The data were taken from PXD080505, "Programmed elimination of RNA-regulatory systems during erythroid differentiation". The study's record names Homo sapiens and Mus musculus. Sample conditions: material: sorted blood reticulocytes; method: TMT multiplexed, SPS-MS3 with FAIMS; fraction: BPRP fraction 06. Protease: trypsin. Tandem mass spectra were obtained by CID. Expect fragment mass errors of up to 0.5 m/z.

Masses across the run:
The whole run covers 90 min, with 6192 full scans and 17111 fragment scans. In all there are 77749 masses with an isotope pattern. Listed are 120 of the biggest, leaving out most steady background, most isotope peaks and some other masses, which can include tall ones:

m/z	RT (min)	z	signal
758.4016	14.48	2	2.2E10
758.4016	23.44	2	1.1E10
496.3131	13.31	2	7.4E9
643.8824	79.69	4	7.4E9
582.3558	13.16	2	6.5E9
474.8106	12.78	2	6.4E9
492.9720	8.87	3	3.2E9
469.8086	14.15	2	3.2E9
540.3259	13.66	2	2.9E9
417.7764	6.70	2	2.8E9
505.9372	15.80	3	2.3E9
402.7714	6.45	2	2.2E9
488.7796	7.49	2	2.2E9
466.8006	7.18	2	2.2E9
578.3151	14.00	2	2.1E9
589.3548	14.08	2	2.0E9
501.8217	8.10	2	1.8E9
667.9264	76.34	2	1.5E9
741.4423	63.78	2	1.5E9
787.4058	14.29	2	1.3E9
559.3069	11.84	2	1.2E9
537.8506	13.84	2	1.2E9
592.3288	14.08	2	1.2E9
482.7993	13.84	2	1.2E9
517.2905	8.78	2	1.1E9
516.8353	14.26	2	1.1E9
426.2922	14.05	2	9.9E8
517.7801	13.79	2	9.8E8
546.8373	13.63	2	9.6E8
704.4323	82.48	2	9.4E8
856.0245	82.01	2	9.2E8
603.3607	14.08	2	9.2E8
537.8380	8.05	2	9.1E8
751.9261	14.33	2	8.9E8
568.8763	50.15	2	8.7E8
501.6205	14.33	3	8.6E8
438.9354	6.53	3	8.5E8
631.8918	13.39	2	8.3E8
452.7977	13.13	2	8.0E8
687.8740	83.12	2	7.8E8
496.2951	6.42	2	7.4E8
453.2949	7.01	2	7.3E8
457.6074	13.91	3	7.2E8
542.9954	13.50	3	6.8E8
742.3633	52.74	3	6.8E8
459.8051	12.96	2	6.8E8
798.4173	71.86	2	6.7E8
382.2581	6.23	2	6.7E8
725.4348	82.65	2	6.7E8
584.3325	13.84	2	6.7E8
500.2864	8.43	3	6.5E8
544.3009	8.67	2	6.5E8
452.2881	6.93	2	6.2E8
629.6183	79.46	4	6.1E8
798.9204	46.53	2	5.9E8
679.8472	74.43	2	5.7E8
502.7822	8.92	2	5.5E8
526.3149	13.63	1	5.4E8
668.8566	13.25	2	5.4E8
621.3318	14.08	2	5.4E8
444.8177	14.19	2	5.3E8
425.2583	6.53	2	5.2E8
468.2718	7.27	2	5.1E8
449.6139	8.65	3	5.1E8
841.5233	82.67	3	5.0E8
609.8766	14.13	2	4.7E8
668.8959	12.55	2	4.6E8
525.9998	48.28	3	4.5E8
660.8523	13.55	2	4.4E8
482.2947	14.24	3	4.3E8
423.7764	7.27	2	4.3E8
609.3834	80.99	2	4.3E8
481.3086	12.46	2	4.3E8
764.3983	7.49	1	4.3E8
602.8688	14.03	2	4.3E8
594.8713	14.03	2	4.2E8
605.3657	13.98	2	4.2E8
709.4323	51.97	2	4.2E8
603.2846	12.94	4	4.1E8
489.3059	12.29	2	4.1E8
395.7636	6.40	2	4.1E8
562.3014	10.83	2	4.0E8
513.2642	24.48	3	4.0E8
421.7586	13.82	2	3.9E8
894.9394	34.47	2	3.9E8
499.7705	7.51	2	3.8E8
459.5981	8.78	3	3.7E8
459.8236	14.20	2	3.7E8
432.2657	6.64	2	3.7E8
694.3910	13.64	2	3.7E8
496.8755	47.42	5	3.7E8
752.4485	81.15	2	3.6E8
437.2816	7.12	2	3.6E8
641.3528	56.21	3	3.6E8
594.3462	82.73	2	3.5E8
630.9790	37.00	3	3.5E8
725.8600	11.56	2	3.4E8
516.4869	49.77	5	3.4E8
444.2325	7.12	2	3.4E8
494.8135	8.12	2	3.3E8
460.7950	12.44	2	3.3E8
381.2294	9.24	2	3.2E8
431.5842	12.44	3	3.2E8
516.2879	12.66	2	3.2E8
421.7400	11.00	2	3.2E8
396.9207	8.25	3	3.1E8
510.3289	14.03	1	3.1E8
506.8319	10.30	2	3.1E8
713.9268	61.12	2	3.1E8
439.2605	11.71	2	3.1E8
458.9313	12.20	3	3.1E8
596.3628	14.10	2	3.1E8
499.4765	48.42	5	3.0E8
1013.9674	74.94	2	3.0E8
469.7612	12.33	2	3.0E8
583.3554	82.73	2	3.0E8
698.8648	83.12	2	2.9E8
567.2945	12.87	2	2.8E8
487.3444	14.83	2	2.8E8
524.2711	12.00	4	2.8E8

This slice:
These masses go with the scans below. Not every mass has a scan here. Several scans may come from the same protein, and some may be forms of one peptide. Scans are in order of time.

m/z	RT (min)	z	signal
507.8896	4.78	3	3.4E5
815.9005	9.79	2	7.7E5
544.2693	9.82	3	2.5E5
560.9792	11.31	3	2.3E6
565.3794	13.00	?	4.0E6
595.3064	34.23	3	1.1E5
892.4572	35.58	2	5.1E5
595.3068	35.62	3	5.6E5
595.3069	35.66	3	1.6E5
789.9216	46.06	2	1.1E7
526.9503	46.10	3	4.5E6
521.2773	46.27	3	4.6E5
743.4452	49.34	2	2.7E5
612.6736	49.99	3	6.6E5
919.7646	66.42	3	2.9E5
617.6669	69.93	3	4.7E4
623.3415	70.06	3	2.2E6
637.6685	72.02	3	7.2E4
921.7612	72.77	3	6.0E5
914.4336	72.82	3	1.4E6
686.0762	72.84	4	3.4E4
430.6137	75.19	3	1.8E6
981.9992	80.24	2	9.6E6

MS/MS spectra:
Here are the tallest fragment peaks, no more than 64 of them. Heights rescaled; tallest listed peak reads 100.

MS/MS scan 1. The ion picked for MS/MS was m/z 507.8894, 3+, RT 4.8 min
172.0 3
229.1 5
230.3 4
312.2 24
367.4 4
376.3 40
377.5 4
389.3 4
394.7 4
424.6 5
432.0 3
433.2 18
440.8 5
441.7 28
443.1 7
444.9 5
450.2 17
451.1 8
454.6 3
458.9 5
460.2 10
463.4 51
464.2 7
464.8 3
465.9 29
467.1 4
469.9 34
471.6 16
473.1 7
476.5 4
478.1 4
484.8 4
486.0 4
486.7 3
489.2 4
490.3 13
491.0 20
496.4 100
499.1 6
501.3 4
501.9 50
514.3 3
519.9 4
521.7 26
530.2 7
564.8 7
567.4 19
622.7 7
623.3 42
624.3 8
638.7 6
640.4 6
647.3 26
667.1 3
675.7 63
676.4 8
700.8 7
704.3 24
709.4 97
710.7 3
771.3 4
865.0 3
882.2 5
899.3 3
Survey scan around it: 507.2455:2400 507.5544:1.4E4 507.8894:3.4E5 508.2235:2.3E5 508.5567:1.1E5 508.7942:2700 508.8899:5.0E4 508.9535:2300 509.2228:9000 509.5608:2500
Top candidate: NGGC(+57.02)NHMQC(+57.02)SK(+229.16)
Conf.: firm
What each peak is:
y1	376.3
y2	463.4
y3	623.3
y7^2	567.4
y8^2	647.3
y9^2	675.7
y10^2	704.3
y10^3	469.9
b2	172.0
b3	229.1
b4	389.3
b6	640.4
b7	771.3
b8	899.3
b8^2	450.2
b9^2	530.2
y5-NH3^2 or y5-H2O^2	433.2
b9-NH3^2 or b9-H2O^2	521.7
prec-H2O^3	501.9
y1 isotope	377.5
y2 isotope	464.2
y3 isotope	624.3

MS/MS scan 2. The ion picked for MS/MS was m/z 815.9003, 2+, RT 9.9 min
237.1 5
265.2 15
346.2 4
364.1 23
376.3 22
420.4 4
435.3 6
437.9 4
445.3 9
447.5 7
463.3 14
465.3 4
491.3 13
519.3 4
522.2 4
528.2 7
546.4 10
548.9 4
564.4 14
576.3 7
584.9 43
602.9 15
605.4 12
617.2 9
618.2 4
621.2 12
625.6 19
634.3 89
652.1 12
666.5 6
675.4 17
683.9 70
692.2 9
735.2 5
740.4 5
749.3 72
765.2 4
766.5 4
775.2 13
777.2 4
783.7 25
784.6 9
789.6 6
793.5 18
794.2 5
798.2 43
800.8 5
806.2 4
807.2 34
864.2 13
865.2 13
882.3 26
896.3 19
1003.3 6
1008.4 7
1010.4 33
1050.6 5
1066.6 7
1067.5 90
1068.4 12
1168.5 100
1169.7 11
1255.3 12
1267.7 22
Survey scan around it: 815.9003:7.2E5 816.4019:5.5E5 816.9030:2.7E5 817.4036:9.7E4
Top candidate: TYVVTGNM(+15.99)GSNDK(+229.16)
Conf.: firm
What each peak is:
y1	376.3
y2	491.3
y3	605.4
y4	692.2
y5	749.3
y6	896.3
y7	1010.4
y8	1067.5
y9	1168.5
y9^2	584.9
y10	1267.7
y10^2	634.3
y11^2	683.9
b2	265.2
b3	364.1
b4	463.3
b5	564.4
b6	621.2
b7	735.2
b8	882.3
b12	1255.3
y4-NH3	675.4
y8-NH3	1050.6
b3-H2O	346.2
b4-H2O	445.3
b5-H2O	546.4
b10-H2O	1008.4
a2	237.1
a4	435.3
prec-H2O^2	807.2
y8 isotope	1068.4

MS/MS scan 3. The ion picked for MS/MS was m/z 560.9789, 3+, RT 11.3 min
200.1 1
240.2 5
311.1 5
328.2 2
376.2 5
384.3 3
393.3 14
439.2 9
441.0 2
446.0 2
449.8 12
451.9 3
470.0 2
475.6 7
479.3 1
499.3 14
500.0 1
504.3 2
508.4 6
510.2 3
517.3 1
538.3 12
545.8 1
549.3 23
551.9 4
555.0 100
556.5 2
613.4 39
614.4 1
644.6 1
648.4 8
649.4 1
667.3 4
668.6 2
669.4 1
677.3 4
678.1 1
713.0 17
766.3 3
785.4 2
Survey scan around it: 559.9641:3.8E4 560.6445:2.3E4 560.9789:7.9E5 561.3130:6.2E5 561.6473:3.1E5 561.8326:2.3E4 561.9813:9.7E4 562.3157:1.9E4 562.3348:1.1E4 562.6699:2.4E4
Top candidate: QQAQVEVIHSGQK(+229.16)
Conf.: firm
What each peak is:
y1	376.2
y2	504.3
y4	648.4
y5	785.4
y5^2	393.3
y6^2	449.8
y7^2	499.3
y9^2	613.4
y10^2	677.3
y11^2	713.0
b3	328.2
b3-NH3	311.1
b4-NH3	439.2
b5-NH3	538.3
b6-NH3	667.3
b9-H2O^2	508.4
b10-H2O^2	551.9
prec-H2O^3	555.0
y4 isotope	649.4

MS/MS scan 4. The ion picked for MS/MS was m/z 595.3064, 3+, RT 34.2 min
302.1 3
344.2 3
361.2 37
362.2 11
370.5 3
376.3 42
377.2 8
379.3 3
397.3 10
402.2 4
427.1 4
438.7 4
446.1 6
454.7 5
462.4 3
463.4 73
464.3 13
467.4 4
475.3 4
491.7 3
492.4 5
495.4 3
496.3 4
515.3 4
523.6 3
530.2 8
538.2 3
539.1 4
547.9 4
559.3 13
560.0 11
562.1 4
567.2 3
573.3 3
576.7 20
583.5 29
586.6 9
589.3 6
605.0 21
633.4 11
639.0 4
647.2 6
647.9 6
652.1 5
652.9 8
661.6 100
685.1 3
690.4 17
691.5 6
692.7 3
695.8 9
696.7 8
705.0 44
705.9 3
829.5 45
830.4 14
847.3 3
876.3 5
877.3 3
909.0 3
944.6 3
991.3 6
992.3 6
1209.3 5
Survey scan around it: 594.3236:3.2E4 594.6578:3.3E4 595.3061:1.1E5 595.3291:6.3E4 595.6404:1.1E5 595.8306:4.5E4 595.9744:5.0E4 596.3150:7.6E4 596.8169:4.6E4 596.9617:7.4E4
Top candidate: (+229.16)-SGTSGAWDC(+57.02)GLSK(+229.16)
Conf.: firm
What each peak is:
y1	376.3
y2	463.4
y4	633.4
y5^2	397.3
y6^2	454.7
y7^2	547.9
y8^2	583.5
b3	475.3
b6	690.4
b7^2	438.7
b8^2	496.3
b9^2	576.7
b10^2	605.0
b11^2	661.6
b12^2	705.0
b12-H2O^2	695.8
y1 isotope	377.2
y2 isotope	464.3
b6 isotope	691.5

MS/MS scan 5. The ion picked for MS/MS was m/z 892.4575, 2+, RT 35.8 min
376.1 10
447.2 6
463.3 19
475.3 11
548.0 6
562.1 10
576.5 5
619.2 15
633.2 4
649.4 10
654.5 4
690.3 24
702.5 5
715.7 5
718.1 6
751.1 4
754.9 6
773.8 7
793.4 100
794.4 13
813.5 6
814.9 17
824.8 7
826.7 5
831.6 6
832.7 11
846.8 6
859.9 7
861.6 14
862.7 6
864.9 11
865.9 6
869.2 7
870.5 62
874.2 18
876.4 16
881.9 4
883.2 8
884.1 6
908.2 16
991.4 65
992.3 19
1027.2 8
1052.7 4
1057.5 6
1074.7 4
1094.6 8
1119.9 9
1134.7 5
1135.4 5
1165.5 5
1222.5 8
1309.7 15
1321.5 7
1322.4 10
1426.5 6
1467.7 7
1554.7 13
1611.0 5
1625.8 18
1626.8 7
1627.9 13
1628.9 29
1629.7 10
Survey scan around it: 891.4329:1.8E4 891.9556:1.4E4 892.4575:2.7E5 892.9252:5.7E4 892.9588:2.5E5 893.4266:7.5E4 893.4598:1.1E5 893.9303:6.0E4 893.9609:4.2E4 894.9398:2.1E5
The same neutral mass as scan 4, in a different charge state, but 2 min later. Shared peaks include that scan's b3, b6, y1, y2, y4 and y7^2.
Top candidate: (+229.16)-SGTSGAWDC(+57.02)GLSK(+229.16)
Conf.: firm
What each peak is:
y1	376.1
y2	463.3
y3	576.5
y4	633.2
y5	793.4
y6	908.2
y7	1094.6
y7^2	548.0
y8	1165.5
y9	1222.5
y10	1309.7
y12	1467.7
b3	475.3
b4	562.1
b5	619.2
b6	690.3
b7	876.4
b8	991.4
b11	1321.5
a3	447.2
y5 isotope	794.4
b8 isotope	992.3

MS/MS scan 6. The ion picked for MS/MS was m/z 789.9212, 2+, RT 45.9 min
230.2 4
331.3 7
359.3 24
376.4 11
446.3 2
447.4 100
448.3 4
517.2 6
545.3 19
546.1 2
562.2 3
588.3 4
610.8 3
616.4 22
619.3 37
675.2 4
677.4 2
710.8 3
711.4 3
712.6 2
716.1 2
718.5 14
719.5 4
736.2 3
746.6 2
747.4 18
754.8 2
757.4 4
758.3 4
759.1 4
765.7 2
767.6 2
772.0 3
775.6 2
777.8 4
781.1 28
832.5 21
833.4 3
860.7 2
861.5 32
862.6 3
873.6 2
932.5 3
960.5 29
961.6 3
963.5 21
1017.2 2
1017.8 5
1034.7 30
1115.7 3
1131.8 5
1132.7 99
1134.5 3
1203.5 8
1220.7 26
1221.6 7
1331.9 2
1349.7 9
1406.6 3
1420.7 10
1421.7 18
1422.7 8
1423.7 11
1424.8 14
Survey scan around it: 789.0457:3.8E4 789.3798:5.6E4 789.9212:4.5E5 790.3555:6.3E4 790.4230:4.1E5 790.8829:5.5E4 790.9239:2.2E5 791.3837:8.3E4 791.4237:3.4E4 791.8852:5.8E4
Top candidate: (+229.16)-EWAMNVGDAK(+229.16)
Conf.: firm
What each peak is:
y1	376.4
y2	447.4
y3	562.2
y4	619.3
y5	718.5
y6	832.5
y7	963.5
y8	1034.7
y9	1220.7
y9^2	610.8
b1	359.3
b2	545.3
b3	616.4
b4	747.4
b5	861.5
b6	960.5
b8	1132.7
b9	1203.5
a1	331.3
a2	517.2
a3	588.3
a6	932.5
prec-H2O^2	781.1
y2 isotope	448.3
b2 isotope	546.1
b5 isotope	862.6
b6 isotope	961.6
y9 isotope	1221.6

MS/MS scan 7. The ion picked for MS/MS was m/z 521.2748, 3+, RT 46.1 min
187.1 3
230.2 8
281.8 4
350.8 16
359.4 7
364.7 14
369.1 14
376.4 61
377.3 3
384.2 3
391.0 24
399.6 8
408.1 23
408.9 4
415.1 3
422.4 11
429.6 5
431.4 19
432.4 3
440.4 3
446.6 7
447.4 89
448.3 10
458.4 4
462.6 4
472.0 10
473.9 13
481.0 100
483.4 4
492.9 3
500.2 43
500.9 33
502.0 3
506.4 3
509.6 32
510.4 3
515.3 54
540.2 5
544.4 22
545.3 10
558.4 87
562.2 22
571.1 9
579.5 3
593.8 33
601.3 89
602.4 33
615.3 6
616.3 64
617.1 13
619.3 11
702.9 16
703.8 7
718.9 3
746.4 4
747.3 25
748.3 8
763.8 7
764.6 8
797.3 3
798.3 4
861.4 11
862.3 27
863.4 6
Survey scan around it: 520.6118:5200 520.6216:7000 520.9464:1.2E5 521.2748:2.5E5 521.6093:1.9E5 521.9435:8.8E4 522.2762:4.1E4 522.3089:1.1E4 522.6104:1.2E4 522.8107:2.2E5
Top candidate: (+229.16)-EWAMN(-17.03)VGDAK(+229.16)
Conf.: speculative
What each peak is:
y1	376.4
y2	447.4
y3	562.2
y4	619.3
y6^2	408.1
y7^2	473.9
y8^2	509.6
b3	616.3
b4	747.3
b7^2	500.9
b8^2	558.4
b9^2	593.8
y3-H2O	544.4
y5-H2O^2	350.8
prec-H2O^3	515.3
y1 isotope	377.3
y2 isotope	448.3
b4 isotope	748.3

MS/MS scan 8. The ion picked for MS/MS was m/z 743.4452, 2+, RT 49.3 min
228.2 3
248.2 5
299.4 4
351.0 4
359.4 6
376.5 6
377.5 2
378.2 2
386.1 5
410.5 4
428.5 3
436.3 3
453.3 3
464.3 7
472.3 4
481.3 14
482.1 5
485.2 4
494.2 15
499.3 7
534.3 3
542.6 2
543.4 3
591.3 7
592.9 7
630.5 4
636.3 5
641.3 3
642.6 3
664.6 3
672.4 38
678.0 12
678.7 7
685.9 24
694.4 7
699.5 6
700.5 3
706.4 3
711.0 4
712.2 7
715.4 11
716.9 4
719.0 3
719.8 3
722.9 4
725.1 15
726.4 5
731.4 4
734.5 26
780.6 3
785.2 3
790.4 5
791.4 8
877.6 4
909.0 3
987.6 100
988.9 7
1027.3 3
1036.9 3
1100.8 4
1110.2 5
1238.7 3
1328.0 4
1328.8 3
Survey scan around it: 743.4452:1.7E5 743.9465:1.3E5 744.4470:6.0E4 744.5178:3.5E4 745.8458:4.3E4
Top candidate: QVASIPVLSGGTK(+229.16)
Conf.: firm
What each peak is:
y3	534.3
y4	591.3
y8	987.6
y8^2	494.2
y9	1100.8
b2	228.2
b4	386.1
b5	499.3
b5-H2O	481.3
b8-H2O	790.4
b9-H2O	877.6
prec-H2O^2	734.5

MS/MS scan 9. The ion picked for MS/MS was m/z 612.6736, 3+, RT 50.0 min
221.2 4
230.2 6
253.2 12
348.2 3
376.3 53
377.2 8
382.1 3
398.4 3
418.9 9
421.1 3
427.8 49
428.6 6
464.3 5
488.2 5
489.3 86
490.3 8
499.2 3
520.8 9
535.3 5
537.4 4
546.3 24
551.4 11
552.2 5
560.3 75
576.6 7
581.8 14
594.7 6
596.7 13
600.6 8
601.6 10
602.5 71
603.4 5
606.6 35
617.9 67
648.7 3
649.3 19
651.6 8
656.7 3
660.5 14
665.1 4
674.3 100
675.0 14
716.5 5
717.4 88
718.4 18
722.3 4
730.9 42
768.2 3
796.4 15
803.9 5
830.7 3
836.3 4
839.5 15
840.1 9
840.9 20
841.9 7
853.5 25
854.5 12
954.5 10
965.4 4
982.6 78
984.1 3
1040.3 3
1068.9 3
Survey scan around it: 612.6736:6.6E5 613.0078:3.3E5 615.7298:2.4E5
Top candidate: (+229.16)-YAANFGEHDLLK(+229.16)
Conf.: firm
What each peak is:
y1	376.3
y2	489.3
y3	602.5
y4	717.4
y7^2	520.8
y9^2	651.6
b2	464.3
b3	535.3
b4	649.3
b5	796.4
b6	853.5
b7	982.6
b8^2	560.3
b9^2	617.9
b10^2	674.3
b11^2	730.9
b8-H2O^2	551.4
prec-H2O^3	606.6
y1 isotope	377.2
y2 isotope	490.3
y3 isotope	603.4
y4 isotope	718.4

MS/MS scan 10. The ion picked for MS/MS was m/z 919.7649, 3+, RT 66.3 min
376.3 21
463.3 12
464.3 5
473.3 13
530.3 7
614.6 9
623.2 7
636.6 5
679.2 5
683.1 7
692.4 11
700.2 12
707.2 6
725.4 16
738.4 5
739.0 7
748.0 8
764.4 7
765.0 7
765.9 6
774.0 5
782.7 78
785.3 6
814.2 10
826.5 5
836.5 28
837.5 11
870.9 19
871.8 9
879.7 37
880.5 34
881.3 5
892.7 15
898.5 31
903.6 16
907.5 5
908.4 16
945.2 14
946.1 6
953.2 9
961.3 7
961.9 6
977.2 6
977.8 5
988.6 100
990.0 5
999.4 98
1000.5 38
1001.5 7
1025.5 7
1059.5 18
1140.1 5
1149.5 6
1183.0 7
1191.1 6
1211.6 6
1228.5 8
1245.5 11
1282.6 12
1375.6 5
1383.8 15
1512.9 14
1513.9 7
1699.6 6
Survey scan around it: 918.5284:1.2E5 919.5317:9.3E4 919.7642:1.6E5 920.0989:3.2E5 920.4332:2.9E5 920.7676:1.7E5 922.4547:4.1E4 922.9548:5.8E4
Top candidate: (+229.16)-FQMSLYPDATEGENYGDM(+15.99)SK(+229.16)
Conf.: firm
What each peak is:
y1	376.3
y2	463.3
y4	725.4
y6^2	473.3
y7	1059.5
y7^2	530.3
y9	1245.5
y9^2	623.2
y11^2	738.4
y12^2	774.0
y14^2	879.7
y15^2	961.3
y19^2	1191.1
b5	836.5
b6	999.4
b8	1211.6
b9	1282.6
b10	1383.8
b10^2	692.4
b12^2	785.3
b15^2	988.6
y5-H2O	764.4
y9-NH3	1228.5
y12-H2O^2	765.0
y14-H2O^2	870.9
b11-H2O^2	748.0
b5 isotope	837.5
b6 isotope	1000.5

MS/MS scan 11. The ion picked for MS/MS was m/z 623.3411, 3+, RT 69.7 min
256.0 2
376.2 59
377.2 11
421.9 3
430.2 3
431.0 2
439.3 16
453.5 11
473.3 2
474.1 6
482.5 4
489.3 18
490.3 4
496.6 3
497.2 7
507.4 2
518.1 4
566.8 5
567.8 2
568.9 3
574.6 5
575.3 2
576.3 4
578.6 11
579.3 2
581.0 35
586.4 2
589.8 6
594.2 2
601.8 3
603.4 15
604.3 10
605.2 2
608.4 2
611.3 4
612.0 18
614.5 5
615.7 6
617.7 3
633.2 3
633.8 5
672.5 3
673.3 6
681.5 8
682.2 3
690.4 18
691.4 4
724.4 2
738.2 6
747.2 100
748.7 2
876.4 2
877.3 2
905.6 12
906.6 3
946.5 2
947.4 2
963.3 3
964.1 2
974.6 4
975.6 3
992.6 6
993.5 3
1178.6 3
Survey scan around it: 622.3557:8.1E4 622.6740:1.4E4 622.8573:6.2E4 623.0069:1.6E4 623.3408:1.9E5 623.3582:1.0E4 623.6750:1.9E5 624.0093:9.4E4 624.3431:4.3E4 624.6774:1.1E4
Top candidate: (+229.16)-YTQPWSWSNIK(+229.16)
Conf.: firm
What each peak is:
y1	376.2
y2	489.3
y3	603.4
y4	690.4
y5	876.4
b5	905.6
b5^2	453.5
b6	992.6
b7	1178.6
b7^2	589.8
b10^2	747.2
y4-H2O	672.5
y6-NH3	946.5
b7-H2O^2	581.0
b9-H2O^2	681.5
y1 isotope	377.2
y2 isotope	490.3
b5 isotope	906.6
b6 isotope	993.5

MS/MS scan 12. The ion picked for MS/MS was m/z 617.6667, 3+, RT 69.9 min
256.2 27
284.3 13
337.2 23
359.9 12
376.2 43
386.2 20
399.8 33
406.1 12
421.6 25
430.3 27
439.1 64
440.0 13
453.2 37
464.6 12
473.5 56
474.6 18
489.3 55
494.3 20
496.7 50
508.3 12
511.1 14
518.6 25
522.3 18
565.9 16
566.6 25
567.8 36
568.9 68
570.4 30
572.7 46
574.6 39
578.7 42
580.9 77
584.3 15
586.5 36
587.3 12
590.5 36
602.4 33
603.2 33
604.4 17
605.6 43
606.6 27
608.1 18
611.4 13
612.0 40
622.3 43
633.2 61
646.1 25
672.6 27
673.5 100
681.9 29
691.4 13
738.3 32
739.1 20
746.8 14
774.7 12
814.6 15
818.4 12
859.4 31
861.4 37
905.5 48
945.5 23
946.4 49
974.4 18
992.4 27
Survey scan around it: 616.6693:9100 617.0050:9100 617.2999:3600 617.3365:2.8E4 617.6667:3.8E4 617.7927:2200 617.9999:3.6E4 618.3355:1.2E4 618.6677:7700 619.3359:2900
Compared with scan 11, this peptide measures about 17.02 Da lighter. Shared peaks include scan 11's b5, b5^2, b6, y1 and y2. Moved by the same mass, divided by the ion's charge: scan 11's b10^2 to 738.3, y3 to 586.5, y4 to 673.5, y5 to 859.4.
Top candidate: (+229.16)-YTQPWSWSN(-17.03)IK(+229.16)
Conf.: fair
What each peak is:
y1	376.2
y2	489.3
y3	586.5
y4	673.5
y4^2	337.2
y5	859.4
y5^2	430.3
y6	946.4
y7^2	566.6
b2	494.3
b3	622.3
b5	905.5
b5^2	453.2
b6	992.4
b6^2	496.7
b8^2	633.2
b9^2	681.9
b10^2	738.3
b6-H2O	974.4
b7-H2O^2	580.9
a4	691.4
prec-H2O^3	612.0
y3 isotope	587.3

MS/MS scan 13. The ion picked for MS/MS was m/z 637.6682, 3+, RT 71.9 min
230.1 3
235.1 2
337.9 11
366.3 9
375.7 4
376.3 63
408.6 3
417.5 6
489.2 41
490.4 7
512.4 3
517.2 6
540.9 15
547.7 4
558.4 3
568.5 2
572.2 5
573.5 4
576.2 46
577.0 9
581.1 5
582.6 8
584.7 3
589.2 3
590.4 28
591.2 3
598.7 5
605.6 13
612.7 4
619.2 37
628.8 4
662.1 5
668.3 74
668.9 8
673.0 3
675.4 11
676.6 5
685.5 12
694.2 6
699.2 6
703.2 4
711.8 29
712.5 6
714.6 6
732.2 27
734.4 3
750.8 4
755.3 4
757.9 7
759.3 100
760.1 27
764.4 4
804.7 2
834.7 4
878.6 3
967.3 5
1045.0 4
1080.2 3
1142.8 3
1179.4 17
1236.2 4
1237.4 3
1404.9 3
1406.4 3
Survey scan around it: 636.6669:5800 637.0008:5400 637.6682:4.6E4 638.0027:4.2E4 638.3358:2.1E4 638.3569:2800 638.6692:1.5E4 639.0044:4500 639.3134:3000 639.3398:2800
Top candidate: C(+57.02)PATNMEYLVGVSIK(+229.16)
Conf.: firm
What each peak is:
y1	376.3
y2	489.2
y3	576.2
y4	675.4
y5	732.2
b8	967.3
b9^2	540.9
b10	1179.4
b10^2	590.4
b12^2	668.3
b13^2	711.8
y3-H2O	558.4
b14-H2O^2	759.3
a2	230.1
y9^2 or b11^2	619.2
y3 isotope	577.0
y4 isotope	676.6

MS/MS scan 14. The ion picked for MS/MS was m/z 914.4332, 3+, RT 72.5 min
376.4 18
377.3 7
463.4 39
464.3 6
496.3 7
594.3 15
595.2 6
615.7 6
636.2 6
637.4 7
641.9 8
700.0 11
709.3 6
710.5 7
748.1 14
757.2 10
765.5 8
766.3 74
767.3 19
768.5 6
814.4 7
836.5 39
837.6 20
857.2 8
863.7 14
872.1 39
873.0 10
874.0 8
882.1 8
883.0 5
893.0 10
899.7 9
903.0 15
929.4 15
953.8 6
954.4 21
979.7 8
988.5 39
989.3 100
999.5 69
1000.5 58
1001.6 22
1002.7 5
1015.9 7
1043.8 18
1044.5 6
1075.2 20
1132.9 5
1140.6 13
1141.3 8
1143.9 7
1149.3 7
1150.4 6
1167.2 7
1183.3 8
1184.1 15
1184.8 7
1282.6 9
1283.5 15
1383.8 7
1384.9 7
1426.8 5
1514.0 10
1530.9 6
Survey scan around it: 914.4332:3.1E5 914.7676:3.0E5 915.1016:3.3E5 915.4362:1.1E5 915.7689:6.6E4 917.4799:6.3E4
Relative to scan 10, this peptide measures about 16.00 Da lighter. The peaks in common include that scan's b5, b6, b9, b10, b15^2, y1 and y2. Moved by the same mass, divided by the ion's charge: scan 10's y4 to 709.3, y14^2 to 872.1, y19^2 to 1183.3.
Top candidate: (+229.16)-FQMSLYPDATEGENYGDMSK(+229.16)
Conf.: firm
What each peak is:
y1	376.4
y2	463.4
y3	594.3
y4	709.3
y5	766.3
y6	929.4
y12	1530.9
y14^2	872.1
y19^2	1183.3
b3	636.2
b5	836.5
b6	999.5
b9	1282.6
b10	1383.8
b15^2	988.5
y13-H2O^2	814.4
y17-H2O^2	1044.5
b11^2 or y12-H2O^2	757.2
y2 isotope	464.3
y3 isotope	595.2
y5 isotope	767.3
b5 isotope	837.6

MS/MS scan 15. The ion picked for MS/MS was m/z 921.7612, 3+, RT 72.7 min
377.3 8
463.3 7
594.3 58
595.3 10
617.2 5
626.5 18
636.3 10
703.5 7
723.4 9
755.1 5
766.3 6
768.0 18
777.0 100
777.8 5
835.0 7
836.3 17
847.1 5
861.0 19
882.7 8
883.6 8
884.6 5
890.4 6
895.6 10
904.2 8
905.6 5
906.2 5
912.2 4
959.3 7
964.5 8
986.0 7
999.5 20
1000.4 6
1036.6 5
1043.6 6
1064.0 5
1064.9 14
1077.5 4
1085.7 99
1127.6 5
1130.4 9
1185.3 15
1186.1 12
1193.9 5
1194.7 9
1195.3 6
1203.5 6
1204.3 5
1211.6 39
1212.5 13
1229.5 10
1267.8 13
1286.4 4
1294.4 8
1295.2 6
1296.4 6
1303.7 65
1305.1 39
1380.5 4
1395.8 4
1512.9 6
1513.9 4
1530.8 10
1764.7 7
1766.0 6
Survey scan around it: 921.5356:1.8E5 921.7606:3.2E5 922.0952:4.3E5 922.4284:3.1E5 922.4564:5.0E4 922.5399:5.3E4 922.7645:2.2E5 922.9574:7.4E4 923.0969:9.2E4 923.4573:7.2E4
Compared with scan 14, the neutral mass is about 21.98 Da heavier. Recurring here: scan 14's b3, b5, b6, y2, y3 and y5. Moved by the same mass, divided by the ion's charge: that scan's y19^2 to 1193.9.
Top candidate: (+229.16)-FQMSLYPDATEGENYGDMSK(+229.16) with a sodium ion in place of a proton (+21.982 Da); the site is not settled
Conf.: good
What each peak is:
y2	463.3
y3	594.3
y5	766.3
y9	1229.5
y10	1380.5
y12^2	777.0
y14	1764.7
y15^2	964.5
y17^2	1064.9
y18^2	1130.4
y19^2	1193.9
b1	377.3
b3	636.3
b4	723.4
b5	836.3
b6	999.5
b8	1211.6
b13^2	861.0
b17^2	1085.7
b19^2	1194.7
b11^2 or y12-H2O^2	768.0
y3 isotope	595.3
b6 isotope	1000.4

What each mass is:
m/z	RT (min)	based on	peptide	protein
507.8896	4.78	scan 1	NGGC(+57.02)NHMQC(+57.02)SK(+229.16)	Arih2
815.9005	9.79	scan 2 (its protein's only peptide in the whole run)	TYVVTGNM(+15.99)GSNDK(+229.16)	DSG1 of Homo sapiens, a contaminant (rests on one peptide)
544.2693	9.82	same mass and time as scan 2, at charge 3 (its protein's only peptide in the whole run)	TYVVTGNM(+15.99)GSNDK(+229.16)	DSG1 of Homo sapiens, a contaminant (rests on one peptide)
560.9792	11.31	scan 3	QQAQVEVIHSGQK(+229.16)	Vps13c
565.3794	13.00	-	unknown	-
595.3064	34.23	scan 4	(+229.16)-SGTSGAWDC(+57.02)GLSK(+229.16)	Dok1
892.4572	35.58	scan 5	(+229.16)-SGTSGAWDC(+57.02)GLSK(+229.16)	Dok1
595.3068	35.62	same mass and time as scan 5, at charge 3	(+229.16)-SGTSGAWDC(+57.02)GLSK(+229.16)	Dok1
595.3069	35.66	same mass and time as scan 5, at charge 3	(+229.16)-SGTSGAWDC(+57.02)GLSK(+229.16)	Dok1
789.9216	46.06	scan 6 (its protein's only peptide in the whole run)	(+229.16)-EWAMNVGDAK(+229.16)	Comt (rests on one peptide)
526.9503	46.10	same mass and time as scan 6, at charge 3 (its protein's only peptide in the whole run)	(+229.16)-EWAMNVGDAK(+229.16)	Comt (rests on one peptide)
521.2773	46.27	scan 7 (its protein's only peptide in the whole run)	(+229.16)-EWAMN(-17.03)VGDAK(+229.16) (only a guess)	Comt, if the peptide is right (rests on one peptide)
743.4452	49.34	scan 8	QVASIPVLSGGTK(+229.16)	Vps13c
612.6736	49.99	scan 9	(+229.16)-YAANFGEHDLLK(+229.16)	Vps13c
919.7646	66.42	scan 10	(+229.16)-FQMSLYPDATEGENYGDM(+15.99)SK(+229.16)	Vps13c
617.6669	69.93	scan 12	(+229.16)-YTQPWSWSN(-17.03)IK(+229.16) (uncertain)	Vps13c, if the peptide is right
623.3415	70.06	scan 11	(+229.16)-YTQPWSWSNIK(+229.16)	Vps13c
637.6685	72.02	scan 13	C(+57.02)PATNMEYLVGVSIK(+229.16)	Vps13c
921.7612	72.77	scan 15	(+229.16)-FQMSLYPDATEGENYGDMSK(+229.16) and a sodium ion in place of a proton (+21.982 Da), position not fixed by the fragments	Vps13c
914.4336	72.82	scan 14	(+229.16)-FQMSLYPDATEGENYGDMSK(+229.16)	Vps13c
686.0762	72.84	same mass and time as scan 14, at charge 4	(+229.16)-FQMSLYPDATEGENYGDMSK(+229.16)	Vps13c
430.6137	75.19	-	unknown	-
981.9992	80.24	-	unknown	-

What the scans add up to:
- Scans 3, 8, 9, 10, 11, 13, 14 and 15: 6 peptides of Intermembrane lipid transfer protein VPS13C (Vps13c, Q8BX70). These scans cover residues 389-399, 446-458, 845-857, 1669-1688, 2837-2851 and 3019-3030 of its 3748 residues. Scan 12 may belong here too.